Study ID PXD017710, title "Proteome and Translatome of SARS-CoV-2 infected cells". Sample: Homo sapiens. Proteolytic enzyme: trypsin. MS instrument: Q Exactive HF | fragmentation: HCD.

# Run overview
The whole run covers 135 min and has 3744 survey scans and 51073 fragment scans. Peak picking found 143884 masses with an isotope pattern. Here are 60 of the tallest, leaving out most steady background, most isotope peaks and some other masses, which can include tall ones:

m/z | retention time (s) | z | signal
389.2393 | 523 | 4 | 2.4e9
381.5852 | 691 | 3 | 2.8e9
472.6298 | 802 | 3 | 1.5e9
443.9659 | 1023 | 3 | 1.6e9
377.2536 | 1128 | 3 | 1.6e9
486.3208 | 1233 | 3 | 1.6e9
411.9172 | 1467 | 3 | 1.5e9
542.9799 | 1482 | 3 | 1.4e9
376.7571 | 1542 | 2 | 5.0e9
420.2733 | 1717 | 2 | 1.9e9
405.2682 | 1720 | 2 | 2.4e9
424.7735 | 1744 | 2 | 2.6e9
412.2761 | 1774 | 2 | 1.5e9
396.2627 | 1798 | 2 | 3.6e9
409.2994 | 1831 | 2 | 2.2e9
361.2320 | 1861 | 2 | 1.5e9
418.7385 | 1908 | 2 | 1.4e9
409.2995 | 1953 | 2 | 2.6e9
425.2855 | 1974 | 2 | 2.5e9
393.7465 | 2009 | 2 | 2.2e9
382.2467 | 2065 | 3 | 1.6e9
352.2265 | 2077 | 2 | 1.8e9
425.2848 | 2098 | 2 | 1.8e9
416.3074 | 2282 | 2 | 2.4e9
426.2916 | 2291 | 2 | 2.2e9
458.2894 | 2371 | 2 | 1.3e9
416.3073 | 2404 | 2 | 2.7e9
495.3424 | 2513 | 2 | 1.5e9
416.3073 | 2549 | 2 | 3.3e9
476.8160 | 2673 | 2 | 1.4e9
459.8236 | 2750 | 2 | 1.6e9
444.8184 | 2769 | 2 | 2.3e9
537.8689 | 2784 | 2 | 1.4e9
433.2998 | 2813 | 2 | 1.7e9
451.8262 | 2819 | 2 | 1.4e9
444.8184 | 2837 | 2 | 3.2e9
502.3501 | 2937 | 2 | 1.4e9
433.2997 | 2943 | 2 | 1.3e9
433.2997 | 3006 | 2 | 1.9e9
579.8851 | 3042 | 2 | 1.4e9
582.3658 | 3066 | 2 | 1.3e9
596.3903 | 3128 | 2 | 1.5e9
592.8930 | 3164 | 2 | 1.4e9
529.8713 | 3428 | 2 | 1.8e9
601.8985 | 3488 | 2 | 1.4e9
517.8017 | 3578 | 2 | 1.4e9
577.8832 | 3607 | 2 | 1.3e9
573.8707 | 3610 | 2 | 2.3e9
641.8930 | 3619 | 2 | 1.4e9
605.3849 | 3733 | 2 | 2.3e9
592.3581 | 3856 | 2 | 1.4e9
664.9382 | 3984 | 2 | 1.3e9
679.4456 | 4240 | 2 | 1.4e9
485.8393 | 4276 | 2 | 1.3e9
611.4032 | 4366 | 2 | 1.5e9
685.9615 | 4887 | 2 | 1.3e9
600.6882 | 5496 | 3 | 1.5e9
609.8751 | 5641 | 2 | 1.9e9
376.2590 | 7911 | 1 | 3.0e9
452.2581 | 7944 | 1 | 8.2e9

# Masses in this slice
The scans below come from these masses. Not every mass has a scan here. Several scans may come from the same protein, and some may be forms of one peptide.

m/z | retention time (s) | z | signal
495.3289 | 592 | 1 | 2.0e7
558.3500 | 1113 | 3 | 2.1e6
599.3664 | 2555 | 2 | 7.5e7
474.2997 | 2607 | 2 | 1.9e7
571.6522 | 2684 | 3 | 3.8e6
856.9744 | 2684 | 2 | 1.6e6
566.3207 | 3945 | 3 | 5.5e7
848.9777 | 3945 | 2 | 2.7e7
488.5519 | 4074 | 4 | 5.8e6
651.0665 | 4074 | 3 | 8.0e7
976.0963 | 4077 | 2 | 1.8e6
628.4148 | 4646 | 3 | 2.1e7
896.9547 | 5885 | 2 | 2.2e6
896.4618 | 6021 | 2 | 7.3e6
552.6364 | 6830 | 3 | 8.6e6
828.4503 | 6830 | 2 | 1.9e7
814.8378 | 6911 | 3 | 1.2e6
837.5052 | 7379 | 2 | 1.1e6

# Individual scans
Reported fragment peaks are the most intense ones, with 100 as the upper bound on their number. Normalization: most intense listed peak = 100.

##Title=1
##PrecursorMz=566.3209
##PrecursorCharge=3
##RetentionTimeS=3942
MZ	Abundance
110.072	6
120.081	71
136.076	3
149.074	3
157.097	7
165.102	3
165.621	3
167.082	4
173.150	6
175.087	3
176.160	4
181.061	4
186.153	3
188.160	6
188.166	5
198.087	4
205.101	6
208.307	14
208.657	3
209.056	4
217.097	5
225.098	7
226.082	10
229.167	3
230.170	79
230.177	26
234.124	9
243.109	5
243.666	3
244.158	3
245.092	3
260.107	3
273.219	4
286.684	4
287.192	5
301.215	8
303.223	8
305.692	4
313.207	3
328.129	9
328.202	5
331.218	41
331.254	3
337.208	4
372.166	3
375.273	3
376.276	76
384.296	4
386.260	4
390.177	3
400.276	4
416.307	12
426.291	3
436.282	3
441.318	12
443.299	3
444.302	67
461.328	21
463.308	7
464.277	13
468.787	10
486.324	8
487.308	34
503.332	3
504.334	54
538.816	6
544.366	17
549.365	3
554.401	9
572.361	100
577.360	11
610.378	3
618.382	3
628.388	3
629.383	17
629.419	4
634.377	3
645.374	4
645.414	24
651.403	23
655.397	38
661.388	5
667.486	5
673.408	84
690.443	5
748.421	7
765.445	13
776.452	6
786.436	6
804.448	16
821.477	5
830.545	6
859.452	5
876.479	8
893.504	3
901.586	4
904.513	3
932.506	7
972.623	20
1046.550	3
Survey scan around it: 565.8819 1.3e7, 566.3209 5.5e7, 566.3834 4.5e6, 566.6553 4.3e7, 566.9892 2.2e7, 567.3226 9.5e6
Likeliest peptide: [TMT6plex]-TLQTMQNFQK[TMT6plex] [99%]
From: Charged multivesicular body protein 2b (CHMP2B, Q9UQN3)
What each peak is: imm. F at 120.081 | tag ion at 230.170 | int(QN) at 243.109 | y2-NH3²⁺ at 244.158 | int(MQ) at 260.107 | a1 at 303.223 | b1 at 331.218 | y1 at 376.276 | int(QNF) at 390.177 | a2 at 416.307 | b2-H2O at 426.291 | b2 at 444.302 | y2-H2O at 486.324 | y2-NH3 at 487.308 | y2 at 504.334 | a3 at 544.366 | b3 at 572.361 | y3-NH3 at 634.377 | a4 at 645.414 | y3 at 651.403 | b4-H2O at 655.397 | b4 at 673.408 | y4-NH3 at 748.421 | y4 at 765.445 | a5 at 776.452 | b5-H2O at 786.436 | b5 at 804.448 | y5-NH3 at 876.479 | y5 at 893.504 | a6 at 904.513 | b6 at 932.506 | b7 at 1046.550

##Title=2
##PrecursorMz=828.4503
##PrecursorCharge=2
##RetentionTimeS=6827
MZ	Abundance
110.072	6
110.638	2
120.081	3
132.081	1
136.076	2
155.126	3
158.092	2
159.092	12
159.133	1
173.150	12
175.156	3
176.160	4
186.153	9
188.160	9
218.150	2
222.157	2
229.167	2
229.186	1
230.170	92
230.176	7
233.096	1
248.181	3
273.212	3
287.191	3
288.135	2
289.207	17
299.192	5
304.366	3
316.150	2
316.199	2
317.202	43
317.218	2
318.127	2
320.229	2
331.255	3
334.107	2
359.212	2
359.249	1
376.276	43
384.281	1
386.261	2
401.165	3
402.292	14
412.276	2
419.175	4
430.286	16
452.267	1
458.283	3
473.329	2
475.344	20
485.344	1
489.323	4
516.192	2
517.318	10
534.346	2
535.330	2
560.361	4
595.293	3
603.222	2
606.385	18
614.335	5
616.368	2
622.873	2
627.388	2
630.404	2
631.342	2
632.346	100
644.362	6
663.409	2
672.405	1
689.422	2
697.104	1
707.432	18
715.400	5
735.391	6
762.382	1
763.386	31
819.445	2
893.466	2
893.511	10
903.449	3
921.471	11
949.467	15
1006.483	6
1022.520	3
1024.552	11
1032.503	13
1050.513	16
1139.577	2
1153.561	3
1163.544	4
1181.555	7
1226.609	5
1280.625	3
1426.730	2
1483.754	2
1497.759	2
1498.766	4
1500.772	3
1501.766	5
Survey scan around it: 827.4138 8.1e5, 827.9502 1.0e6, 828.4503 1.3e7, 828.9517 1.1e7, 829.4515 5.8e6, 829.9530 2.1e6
Likeliest peptide: [TMT6plex]-SISDMWTMVK[TMT6plex] [99%]
From: Nuclear pore complex protein Nup93 (NUP93, Q8N1F7)
What each peak is: imm. W at 159.092 | tag ion at 230.170 | int(TM) at 233.096 | int(WT) at 288.135 | a1 at 289.207 | int(ISD) at 316.150 | b1 at 317.202 | int(MW) at 318.127 | int(SDM) at 334.107 | y1-NH3 at 359.249 | y1 at 376.276 | int(MWT-H2O) at 401.165 | a2 at 402.292 | b2-H2O at 412.276 | int(MWT) at 419.175 | b2 at 430.286 | y2 at 475.344 | a3 at 489.323 | b3 at 517.318 | y3 at 606.385 | b4-H2O at 614.335 | b4 at 632.346 | y4-H2O at 689.422 | y4 at 707.432 | a5 at 735.391 | b5 at 763.386 | parent-H2O²⁺ at 819.445 | y5 at 893.511 | a6 at 921.471 | b6 at 949.467 | a7 at 1022.520 | y6 at 1024.552 | b7-H2O at 1032.503 | b7 at 1050.513 | y7 at 1139.577 | a8 at 1153.561 | b8-H2O at 1163.544 | b8 at 1181.555 | y8 at 1226.609 | b9 at 1280.625

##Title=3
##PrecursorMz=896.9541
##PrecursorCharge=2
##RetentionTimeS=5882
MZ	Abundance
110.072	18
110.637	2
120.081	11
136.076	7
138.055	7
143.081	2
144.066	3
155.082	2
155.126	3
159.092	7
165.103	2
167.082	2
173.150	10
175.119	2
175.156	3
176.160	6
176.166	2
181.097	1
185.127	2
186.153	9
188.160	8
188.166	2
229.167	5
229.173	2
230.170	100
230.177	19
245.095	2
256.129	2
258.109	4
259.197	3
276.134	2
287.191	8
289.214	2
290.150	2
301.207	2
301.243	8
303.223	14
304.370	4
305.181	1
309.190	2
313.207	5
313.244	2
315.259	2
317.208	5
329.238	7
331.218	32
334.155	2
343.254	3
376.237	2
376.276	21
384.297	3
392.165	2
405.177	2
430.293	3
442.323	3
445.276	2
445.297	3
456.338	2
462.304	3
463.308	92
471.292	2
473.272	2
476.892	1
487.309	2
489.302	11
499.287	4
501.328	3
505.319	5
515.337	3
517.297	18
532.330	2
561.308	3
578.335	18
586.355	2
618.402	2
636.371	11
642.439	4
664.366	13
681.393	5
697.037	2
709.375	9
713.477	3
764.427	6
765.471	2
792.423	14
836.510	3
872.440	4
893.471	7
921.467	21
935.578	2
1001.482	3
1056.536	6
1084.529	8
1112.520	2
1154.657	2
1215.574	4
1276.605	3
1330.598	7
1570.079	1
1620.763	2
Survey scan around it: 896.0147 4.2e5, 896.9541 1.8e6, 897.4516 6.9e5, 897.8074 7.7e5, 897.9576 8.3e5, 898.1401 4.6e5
Likeliest peptide: [TMT6plex]-TWFQEYMN[Deamidated]SK[TMT6plex] [99%]
From: Nuclear pore complex protein Nup93 (NUP93, Q8N1F7)
What each peak is: imm. F at 120.081 | imm. Y at 136.076 | imm. W at 159.092 | tag ion at 230.170 | int(QE) at 258.109 | int(FQ) at 276.134 | a1 at 303.223 | b1 at 331.218 | int(WF) at 334.155 | y1 at 376.276 | int(FQE) at 405.177 | y2-H2O at 445.297 | y2 at 463.308 | a2 at 489.302 | b2-H2O at 499.287 | b2 at 517.297 | y3-NH3 at 561.308 | y3 at 578.335 | a3 at 636.371 | b3 at 664.366 | y4 at 709.375 | a4 at 764.427 | b4 at 792.423 | y5 at 872.440 | a5 at 893.471 | b5 at 921.467 | y6 at 1001.482 | a6 at 1056.536 | b6 at 1084.529 | y7-NH3 at 1112.520 | b7 at 1215.574 | y8 at 1276.605 | b8 at 1330.598

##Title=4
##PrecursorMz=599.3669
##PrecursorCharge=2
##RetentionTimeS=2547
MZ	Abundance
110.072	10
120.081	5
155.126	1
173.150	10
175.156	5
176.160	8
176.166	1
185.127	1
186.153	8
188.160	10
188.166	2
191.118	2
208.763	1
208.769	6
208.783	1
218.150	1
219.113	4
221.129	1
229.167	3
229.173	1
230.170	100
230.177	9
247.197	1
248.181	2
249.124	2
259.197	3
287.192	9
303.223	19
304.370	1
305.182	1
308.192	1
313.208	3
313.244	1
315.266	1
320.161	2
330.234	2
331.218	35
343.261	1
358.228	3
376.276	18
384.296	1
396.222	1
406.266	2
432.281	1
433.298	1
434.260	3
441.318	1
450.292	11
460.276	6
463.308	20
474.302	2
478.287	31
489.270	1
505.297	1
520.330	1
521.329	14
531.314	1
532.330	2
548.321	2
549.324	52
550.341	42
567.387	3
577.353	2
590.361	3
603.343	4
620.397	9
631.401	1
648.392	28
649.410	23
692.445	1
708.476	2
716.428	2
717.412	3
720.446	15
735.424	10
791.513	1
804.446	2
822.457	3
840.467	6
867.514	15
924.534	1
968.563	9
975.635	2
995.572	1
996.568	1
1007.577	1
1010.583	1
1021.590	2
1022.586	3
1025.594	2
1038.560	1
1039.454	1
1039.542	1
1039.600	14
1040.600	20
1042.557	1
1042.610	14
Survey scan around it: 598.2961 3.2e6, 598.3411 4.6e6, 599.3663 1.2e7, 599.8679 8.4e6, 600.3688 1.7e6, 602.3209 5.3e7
Likeliest peptide: [TMT6plex]-TFAVSSK[TMT6plex] [99%]
From: Charged multivesicular body protein 2b (CHMP2B, Q9UQN3)
What each peak is: imm. F at 120.081 | int(FA-CO) at 191.118 | int(FA) at 219.113 | tag ion at 230.170 | a1 at 303.223 | b1 at 331.218 | y1 at 376.276 | y6²⁺ at 434.260 | a2 at 450.292 | b2-H2O at 460.276 | y2 at 463.308 | b2 at 478.287 | a3 at 521.329 | b3-H2O at 531.314 | y3-H2O at 532.330 | b3 at 549.324 | y3 at 550.341 | parent-H2O²⁺ at 590.361 | a4 at 620.397 | y4-H2O at 631.401 | b4 at 648.392 | y4 at 649.410 | b5-H2O at 717.412 | y5 at 720.446 | b5 at 735.424 | b6-H2O at 804.446 | b6 at 822.457 | y6 at 867.514

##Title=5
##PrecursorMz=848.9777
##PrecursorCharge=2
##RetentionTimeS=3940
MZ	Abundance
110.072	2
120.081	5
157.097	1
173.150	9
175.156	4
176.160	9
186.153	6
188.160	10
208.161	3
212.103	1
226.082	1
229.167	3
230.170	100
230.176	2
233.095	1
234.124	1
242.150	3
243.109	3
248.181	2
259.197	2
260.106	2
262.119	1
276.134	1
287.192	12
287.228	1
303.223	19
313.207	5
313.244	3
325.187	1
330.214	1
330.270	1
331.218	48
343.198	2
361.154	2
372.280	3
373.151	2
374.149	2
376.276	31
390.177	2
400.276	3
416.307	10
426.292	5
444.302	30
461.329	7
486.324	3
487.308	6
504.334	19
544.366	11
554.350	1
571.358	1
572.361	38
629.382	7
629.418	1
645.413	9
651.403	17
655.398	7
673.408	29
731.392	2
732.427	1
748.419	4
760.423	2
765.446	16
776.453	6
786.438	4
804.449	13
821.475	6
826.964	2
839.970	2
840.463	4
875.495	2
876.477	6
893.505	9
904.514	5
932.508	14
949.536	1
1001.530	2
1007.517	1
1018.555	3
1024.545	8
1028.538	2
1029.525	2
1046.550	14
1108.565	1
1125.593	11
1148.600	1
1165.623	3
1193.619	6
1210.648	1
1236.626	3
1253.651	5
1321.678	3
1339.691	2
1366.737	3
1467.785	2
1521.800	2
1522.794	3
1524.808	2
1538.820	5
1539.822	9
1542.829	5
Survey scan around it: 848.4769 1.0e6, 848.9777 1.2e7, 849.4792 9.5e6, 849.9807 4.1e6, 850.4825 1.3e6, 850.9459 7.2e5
Same neutral mass as scan 1, in a different charge state and at about the same time. Recurring here: that scan's b5, b6, b7, y1, y2, y3, y4 and y5.
Likeliest peptide: [TMT6plex]-TLQTMQNFQK[TMT6plex] [99%]
From: Charged multivesicular body protein 2b (CHMP2B, Q9UQN3)
What each peak is: imm. F at 120.081 | tag ion at 230.170 | int(TM) at 233.095 | int(NF-CO) at 234.124 | int(LQ) at 242.150 | int(QN) at 243.109 | int(MQ) at 260.106 | int(NF) at 262.119 | int(FQ) at 276.134 | a1 at 303.223 | int(LQT-H2O) at 325.187 | b1 at 331.218 | int(LQT) at 343.198 | int(QTM) at 361.154 | int(MQN) at 374.149 | y1 at 376.276 | int(QNF) at 390.177 | a2 at 416.307 | b2-H2O at 426.292 | b2 at 444.302 | y2-H2O at 486.324 | y2-NH3 at 487.308 | y2 at 504.334 | a3 at 544.366 | b3-H2O at 554.350 | b3 at 572.361 | a4 at 645.413 | y3 at 651.403 | b4-H2O at 655.398 | b4 at 673.408 | y4-NH3 at 748.419 | y4 at 765.446 | a5 at 776.453 | b5-H2O at 786.438 | b5 at 804.449 | parent-H2O²⁺ at 839.970 | parent-NH3²⁺ at 840.463 | y5-NH3 at 876.477 | y5 at 893.505 | a6 at 904.514 | b6 at 932.508 | y6-NH3 at 1007.517 | a7 at 1018.555 | y6 at 1024.545 | b7-H2O at 1028.538 | b7-NH3 at 1029.525 | b7 at 1046.550 | y7-NH3 at 1108.565 | y7 at 1125.593 | a8 at 1165.623 | b8 at 1193.619 | y8-NH3 at 1236.626 | y8 at 1253.651 | b9 at 1321.678 | y9 at 1366.737

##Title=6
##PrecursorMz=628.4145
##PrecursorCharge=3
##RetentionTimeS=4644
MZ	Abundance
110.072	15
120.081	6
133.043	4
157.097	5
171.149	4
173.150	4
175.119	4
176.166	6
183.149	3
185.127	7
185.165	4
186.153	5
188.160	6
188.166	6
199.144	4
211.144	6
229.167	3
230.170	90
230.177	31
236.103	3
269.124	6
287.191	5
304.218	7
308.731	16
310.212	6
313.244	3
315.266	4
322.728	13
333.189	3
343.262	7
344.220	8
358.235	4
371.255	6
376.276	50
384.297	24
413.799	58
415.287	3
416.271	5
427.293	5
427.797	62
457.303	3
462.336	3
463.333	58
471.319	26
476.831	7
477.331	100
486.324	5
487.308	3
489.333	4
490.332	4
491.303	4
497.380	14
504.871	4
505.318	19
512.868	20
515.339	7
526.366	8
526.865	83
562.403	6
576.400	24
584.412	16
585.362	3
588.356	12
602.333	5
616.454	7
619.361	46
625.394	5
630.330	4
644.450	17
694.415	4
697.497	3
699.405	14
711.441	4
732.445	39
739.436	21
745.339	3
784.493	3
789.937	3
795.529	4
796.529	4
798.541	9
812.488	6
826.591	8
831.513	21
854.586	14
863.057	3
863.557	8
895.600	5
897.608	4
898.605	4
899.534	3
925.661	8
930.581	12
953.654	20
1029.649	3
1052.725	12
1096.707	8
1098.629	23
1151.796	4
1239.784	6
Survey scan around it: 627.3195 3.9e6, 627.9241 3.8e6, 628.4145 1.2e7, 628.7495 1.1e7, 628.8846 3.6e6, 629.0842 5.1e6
Likeliest peptide: [TMT6plex]-GK[TMT6plex]PLVVVINEK[TMT6plex] [99%]
From: UDP-N-acetylglucosamine transferase subunit ALG13 (ALG13, Q9NP73)
What each peak is: int(VV-CO) at 171.149 | int(PL-CO) at 183.149 | int(VV) at 199.144 | int(PL) at 211.144 | tag ion at 230.170 | b1 at 287.191 | int(PLV) at 310.212 | b2²⁺ at 322.728 | b3²⁺ at 371.255 | y1 at 376.276 | b4²⁺ at 427.797 | b5²⁺ at 477.331 | y2-H2O at 487.308 | y2 at 505.318 | b6²⁺ at 526.865 | b7²⁺ at 576.400 | y3-NH3 at 602.333 | a2 at 616.454 | y3 at 619.361 | b2 at 644.450 | y4 at 732.445 | a4 at 826.591 | y5 at 831.513 | b4 at 854.586 | a5 at 925.661 | y6 at 930.581 | b5 at 953.654 | y7 at 1029.649 | b6 at 1052.725 | b7 at 1151.796 | y9 at 1239.784

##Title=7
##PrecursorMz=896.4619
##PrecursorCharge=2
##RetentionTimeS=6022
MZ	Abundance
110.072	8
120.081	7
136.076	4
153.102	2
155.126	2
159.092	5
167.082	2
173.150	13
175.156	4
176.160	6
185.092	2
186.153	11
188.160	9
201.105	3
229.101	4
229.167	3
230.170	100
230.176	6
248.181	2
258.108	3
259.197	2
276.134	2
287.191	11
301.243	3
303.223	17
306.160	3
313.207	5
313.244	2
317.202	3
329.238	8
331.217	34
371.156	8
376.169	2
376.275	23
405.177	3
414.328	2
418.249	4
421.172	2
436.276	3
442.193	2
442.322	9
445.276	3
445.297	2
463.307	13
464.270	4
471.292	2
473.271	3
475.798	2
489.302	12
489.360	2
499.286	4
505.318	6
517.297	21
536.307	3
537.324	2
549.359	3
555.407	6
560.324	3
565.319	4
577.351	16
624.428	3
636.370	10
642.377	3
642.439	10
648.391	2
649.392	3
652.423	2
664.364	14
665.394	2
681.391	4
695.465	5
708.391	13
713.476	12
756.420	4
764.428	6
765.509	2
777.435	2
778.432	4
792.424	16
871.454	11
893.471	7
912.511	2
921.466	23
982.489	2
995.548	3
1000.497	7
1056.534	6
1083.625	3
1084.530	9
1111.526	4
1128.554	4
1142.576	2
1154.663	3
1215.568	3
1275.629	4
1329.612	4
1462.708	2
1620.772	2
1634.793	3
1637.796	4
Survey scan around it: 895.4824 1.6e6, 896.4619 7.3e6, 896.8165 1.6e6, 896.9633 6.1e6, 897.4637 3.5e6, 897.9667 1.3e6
Against scan 3, the neutral mass is about 0.98 Da lighter. The peaks in common include scan 3's b2, b3, b4, b5, b6, b7, y1 and y2. Moved by the same mass: scan 3's b8 to 1329.612, y3 to 577.351, y4 to 708.391, y5 to 871.454, y6 to 1000.497.
Likeliest peptide: [TMT6plex]-TWFQEYMNSK[TMT6plex] [99%]
From: Nuclear pore complex protein Nup93 (NUP93, Q8N1F7)
What each peak is: imm. F at 120.081 | imm. Y at 136.076 | imm. W at 159.092 | tag ion at 230.170 | int(QE) at 258.108 | int(FQ) at 276.134 | a1 at 303.223 | b1 at 331.217 | y1 at 376.275 | int(FQE) at 405.177 | int(QEY) at 421.172 | y2-H2O at 445.297 | y2 at 463.307 | a2 at 489.302 | b2-H2O at 499.286 | b2 at 517.297 | y3-NH3 at 560.324 | y3 at 577.351 | a3 at 636.370 | b3 at 664.364 | y4 at 708.391 | a4 at 764.428 | b4 at 792.424 | y5 at 871.454 | a5 at 893.471 | b5 at 921.466 | y6-H2O at 982.489 | y6 at 1000.497 | a6 at 1056.534 | b6 at 1084.530 | y7-NH3 at 1111.526 | y7 at 1128.554 | b7 at 1215.568 | y8 at 1275.629 | b8 at 1329.612

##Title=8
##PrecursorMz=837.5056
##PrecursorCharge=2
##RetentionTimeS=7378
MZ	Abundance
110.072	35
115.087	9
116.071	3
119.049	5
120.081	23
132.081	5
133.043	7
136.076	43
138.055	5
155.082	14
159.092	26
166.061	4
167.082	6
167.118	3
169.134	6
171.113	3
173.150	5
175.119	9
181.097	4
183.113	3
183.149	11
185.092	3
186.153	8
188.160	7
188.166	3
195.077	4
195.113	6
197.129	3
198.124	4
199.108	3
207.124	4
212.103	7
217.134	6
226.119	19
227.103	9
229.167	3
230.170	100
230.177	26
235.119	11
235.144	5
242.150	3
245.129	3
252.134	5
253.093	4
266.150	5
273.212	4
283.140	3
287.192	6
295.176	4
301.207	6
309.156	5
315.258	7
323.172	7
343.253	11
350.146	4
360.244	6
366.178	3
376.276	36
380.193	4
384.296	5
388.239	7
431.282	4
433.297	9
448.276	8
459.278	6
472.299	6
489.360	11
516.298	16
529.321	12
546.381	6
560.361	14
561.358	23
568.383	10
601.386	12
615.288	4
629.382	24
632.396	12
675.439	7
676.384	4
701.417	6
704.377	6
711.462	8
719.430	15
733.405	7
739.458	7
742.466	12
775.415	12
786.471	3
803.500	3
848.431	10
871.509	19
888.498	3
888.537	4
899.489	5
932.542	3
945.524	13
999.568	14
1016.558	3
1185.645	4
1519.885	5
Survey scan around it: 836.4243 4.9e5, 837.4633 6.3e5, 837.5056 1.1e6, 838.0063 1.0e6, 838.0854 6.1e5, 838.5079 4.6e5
Likeliest peptide: [TMT6plex]-GTAGLLEQWLK[TMT6plex] [99%]
From: Abasic site processing protein HMCES (HMCES, Q96FZ2)
What each peak is: imm. W at 159.092 | tag ion at 230.170 | int(AGL) at 242.150 | b1 at 287.192 | a2 at 360.244 | y1 at 376.276 | b2 at 388.239 | a3 at 431.282 | b3 at 459.278 | y2 at 489.360 | b4 at 516.298 | a5 at 601.386 | b5 at 629.382 | y3 at 675.439 | b6 at 742.466 | y4-NH3 at 786.471 | y4 at 803.500 | b7 at 871.509 | y5 at 932.542 | b8 at 999.568 | b9 at 1185.645

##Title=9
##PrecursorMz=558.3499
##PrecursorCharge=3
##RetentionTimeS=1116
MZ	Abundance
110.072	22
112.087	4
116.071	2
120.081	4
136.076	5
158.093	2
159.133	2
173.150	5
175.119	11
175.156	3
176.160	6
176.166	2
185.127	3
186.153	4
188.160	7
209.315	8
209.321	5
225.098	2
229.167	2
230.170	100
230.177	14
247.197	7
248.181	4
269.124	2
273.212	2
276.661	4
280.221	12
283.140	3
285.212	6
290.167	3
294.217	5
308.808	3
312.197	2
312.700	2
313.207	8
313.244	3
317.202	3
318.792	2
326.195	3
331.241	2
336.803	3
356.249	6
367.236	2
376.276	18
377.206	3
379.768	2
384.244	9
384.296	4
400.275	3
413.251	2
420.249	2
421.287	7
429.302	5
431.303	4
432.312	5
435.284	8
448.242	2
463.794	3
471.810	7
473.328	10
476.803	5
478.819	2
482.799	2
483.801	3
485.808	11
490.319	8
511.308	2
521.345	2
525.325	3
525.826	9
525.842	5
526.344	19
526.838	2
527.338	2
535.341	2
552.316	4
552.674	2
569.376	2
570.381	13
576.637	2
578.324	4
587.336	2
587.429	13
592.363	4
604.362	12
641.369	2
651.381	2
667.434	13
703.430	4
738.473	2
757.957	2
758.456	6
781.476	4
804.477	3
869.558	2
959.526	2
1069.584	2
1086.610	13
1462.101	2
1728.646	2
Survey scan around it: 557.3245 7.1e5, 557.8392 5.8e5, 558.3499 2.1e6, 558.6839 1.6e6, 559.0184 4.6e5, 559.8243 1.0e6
Likeliest peptide: [TMT6plex]-K[TMT6plex]PGQTVNNK[TMT6plex] [99%]
From: Enhancer of polycomb homolog 2 (EPC2, Q52LR7)
What each peak is: tag ion at 230.170 | int(PGQ) at 283.140 | b1²⁺ at 294.217 | y1 at 376.276 | b4²⁺ at 435.284 | b5-H2O²⁺ at 476.803 | b5²⁺ at 485.808 | y2 at 490.319 | b6²⁺ at 535.341 | parent-NH3³⁺ at 552.674 | y3-NH3 at 587.336 | b1 at 587.429 | b7²⁺ at 592.363 | y3 at 604.362 | y4 at 703.430 | y5 at 804.477 | b4 at 869.558 | y8-NH3 at 1069.584 | y8 at 1086.610

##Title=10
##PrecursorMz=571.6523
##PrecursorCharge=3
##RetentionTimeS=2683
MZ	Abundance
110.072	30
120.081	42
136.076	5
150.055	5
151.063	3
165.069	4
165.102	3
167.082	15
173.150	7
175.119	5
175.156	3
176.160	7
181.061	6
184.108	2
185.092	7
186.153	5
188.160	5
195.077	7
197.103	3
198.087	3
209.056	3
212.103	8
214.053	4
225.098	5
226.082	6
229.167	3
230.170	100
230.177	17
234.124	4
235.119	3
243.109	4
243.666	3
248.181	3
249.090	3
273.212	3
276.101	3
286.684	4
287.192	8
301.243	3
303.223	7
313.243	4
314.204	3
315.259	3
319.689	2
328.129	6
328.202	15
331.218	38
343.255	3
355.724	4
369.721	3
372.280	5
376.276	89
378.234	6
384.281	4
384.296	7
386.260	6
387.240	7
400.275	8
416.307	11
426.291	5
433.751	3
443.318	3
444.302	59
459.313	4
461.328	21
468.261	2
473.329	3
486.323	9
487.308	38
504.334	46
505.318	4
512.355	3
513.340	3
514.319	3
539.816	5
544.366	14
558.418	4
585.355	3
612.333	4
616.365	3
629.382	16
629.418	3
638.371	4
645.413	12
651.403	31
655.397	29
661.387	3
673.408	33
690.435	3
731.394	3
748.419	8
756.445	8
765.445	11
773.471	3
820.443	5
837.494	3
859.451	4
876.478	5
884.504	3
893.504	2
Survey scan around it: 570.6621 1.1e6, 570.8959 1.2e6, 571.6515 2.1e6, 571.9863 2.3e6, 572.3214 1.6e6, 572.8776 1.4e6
Against scan 1, the neutral mass is about 15.99 Da heavier. Shared peaks include scan 1's b1, b2, b4, y1, y2, y3, y4 and y5. Moved by the same mass: that scan's b5 to 820.443.
Likeliest peptide: [TMT6plex]-TLQTM[Oxidation]QNFQK[TMT6plex] [99%]
From: Charged multivesicular body protein 2b (CHMP2B, Q9UQN3)
What each peak is: imm. F at 120.081 | tag ion at 230.170 | int(QN) at 243.109 | int(TM[Oxidation]) at 249.090 | int(M[Oxidation]Q) at 276.101 | a1 at 303.223 | b1 at 331.218 | y1 at 376.276 | a2 at 416.307 | b2-H2O at 426.291 | b2 at 444.302 | y2-H2O at 486.323 | y2-NH3 at 487.308 | y2 at 504.334 | a3 at 544.366 | a4 at 645.413 | y3 at 651.403 | b4-H2O at 655.397 | b4 at 673.408 | y4-NH3 at 748.419 | b5-CH4SO at 756.445 | y4 at 765.445 | b5 at 820.443 | y5-NH3 at 876.478 | b6-CH4SO at 884.504 | y5 at 893.504

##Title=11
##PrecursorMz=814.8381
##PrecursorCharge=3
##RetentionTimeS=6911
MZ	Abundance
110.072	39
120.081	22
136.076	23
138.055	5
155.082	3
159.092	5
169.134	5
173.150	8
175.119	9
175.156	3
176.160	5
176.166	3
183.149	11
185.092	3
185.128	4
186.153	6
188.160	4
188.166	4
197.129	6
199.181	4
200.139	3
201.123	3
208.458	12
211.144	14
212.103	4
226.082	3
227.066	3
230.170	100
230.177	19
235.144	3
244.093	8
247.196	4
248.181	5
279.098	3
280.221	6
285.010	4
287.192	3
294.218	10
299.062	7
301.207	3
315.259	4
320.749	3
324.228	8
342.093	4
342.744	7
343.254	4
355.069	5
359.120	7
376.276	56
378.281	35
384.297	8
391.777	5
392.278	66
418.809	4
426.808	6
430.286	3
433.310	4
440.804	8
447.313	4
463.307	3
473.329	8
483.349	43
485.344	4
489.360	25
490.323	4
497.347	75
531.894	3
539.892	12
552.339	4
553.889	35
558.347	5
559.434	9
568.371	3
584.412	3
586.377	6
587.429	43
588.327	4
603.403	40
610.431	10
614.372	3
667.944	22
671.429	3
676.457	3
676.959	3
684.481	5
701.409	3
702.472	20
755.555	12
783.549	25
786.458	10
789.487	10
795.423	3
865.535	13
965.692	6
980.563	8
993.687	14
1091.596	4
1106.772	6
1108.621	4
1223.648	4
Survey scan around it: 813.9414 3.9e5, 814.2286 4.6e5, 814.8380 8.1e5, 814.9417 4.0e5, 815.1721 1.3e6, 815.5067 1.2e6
Likeliest peptide: [TMT6plex]-K[TMT6plex]PVPLLLDQDYVNLK[TMT6plex] [99%]
From: Cyclin-L2 (CCNL2, Q96S94)
What each peak is: imm. Y at 136.076 | int(PV-CO) at 169.134 | int(PL-CO) at 183.149 | int(PV) at 197.129 | int(PL) at 211.144 | tag ion at 230.170 | int(DQ) at 244.093 | int(DY) at 279.098 | b1²⁺ at 294.218 | int(PLL) at 324.228 | b2²⁺ at 342.744 | int(DQD) at 359.120 | y1 at 376.276 | b3²⁺ at 392.278 | b4²⁺ at 440.804 | y2 at 489.360 | b5²⁺ at 497.347 | int(PLLLD) at 552.339 | b6²⁺ at 553.889 | a1 at 559.434 | y3-NH3 at 586.377 | b1 at 587.429 | y3 at 603.403 | b7²⁺ at 610.431 | b8²⁺ at 667.944 | b2 at 684.481 | y4 at 702.472 | a3 at 755.555 | b3 at 783.549 | b10²⁺ at 789.487 | y5 at 865.535 | a5 at 965.692 | y6 at 980.563 | b5 at 993.687 | y7-NH3 at 1091.596 | b6 at 1106.772 | y7 at 1108.621 | y8 at 1223.648

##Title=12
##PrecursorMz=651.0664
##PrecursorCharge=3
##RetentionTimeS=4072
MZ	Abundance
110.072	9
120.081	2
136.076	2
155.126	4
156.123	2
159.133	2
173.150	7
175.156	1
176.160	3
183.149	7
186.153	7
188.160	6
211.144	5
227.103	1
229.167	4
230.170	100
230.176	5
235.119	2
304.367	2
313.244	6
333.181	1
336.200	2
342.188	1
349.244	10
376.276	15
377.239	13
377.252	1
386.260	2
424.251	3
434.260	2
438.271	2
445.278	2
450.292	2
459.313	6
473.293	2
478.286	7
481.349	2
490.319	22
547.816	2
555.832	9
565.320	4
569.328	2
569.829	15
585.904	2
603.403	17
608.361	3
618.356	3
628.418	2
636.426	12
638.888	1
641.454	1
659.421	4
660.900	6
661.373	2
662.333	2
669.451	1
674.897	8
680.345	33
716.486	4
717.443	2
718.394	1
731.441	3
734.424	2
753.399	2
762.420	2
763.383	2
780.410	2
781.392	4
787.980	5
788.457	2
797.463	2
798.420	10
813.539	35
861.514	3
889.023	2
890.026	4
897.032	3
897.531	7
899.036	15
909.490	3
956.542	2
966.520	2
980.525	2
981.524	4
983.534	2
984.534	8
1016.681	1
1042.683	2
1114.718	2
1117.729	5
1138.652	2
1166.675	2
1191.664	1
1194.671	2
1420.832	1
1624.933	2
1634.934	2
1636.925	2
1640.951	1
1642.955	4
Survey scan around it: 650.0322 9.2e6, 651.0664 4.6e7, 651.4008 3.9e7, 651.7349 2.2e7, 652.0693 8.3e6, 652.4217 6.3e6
Likeliest peptide: [TMT6plex]-FTSDTK[TMT6plex]PIINK[TMT6plex] [99%]
From: Nuclear pore complex protein Nup93 (NUP93, Q8N1F7)
What each peak is: imm. F at 120.081 | tag ion at 230.170 | a1 at 349.244 | y1 at 376.276 | b1 at 377.239 | int(PIIN) at 438.271 | a2 at 450.292 | y2-NH3 at 473.293 | b2 at 478.286 | y2 at 490.319 | b3 at 565.320 | b6²⁺ at 569.829 | y6²⁺ at 585.904 | y3 at 603.403 | b7²⁺ at 618.356 | y7²⁺ at 636.426 | int(SDTK[TMT6plex]) at 661.373 | b4-H2O at 662.333 | int(TK[TMT6plex]PI) at 669.451 | b8²⁺ at 674.897 | b4 at 680.345 | y4 at 716.486 | b9²⁺ at 731.441 | a5 at 753.399 | b5-H2O at 763.383 | b5 at 781.392 | y10²⁺ at 787.980 | b10²⁺ at 788.457 | y5 at 813.539 | b6 at 1138.652

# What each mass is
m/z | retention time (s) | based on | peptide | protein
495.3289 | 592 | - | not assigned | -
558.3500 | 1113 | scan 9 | [TMT6plex]-K[TMT6plex]PGQTVNNK[TMT6plex] | EPC2
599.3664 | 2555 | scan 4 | [TMT6plex]-TFAVSSK[TMT6plex] | CHMP2B
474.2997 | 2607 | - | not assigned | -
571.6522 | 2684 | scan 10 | [TMT6plex]-TLQTM[Oxidation]QNFQK[TMT6plex] | CHMP2B
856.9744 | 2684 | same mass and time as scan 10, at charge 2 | [TMT6plex]-TLQTM[Oxidation]QNFQK[TMT6plex] | CHMP2B
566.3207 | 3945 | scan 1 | [TMT6plex]-TLQTMQNFQK[TMT6plex] | CHMP2B
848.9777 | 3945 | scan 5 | [TMT6plex]-TLQTMQNFQK[TMT6plex] | CHMP2B
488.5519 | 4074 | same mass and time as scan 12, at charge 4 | [TMT6plex]-FTSDTK[TMT6plex]PIINK[TMT6plex] | NUP93
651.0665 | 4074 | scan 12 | [TMT6plex]-FTSDTK[TMT6plex]PIINK[TMT6plex] | NUP93
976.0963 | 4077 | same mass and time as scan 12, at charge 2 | [TMT6plex]-FTSDTK[TMT6plex]PIINK[TMT6plex] | NUP93
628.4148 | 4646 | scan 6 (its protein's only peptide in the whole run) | [TMT6plex]-GK[TMT6plex]PLVVVINEK[TMT6plex] | ALG13 (rests on one peptide)
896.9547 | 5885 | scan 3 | [TMT6plex]-TWFQEYMN[Deamidated]SK[TMT6plex] | NUP93
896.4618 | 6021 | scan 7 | [TMT6plex]-TWFQEYMNSK[TMT6plex] | NUP93
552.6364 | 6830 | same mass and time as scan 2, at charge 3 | [TMT6plex]-SISDMWTMVK[TMT6plex] | NUP93
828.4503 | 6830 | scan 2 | [TMT6plex]-SISDMWTMVK[TMT6plex] | NUP93
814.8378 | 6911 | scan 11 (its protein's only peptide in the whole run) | [TMT6plex]-K[TMT6plex]PVPLLLDQDYVNLK[TMT6plex] | CCNL2 (rests on one peptide)
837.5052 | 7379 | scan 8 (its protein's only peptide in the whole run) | [TMT6plex]-GTAGLLEQWLK[TMT6plex] | HMCES (rests on one peptide)

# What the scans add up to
- Scans 1, 4, 5 and 10: 2 peptides of Charged multivesicular body protein 2b (CHMP2B, Q9UQN3). These scans cover residues 75-81 and 121-130 of its 213 residues.
- Scans 2, 3, 7 and 12: 3 peptides of Nuclear pore complex protein Nup93 (NUP93, Q8N1F7). These scans cover residues 219-228, 350-359 and 601-611 of its 819 residues.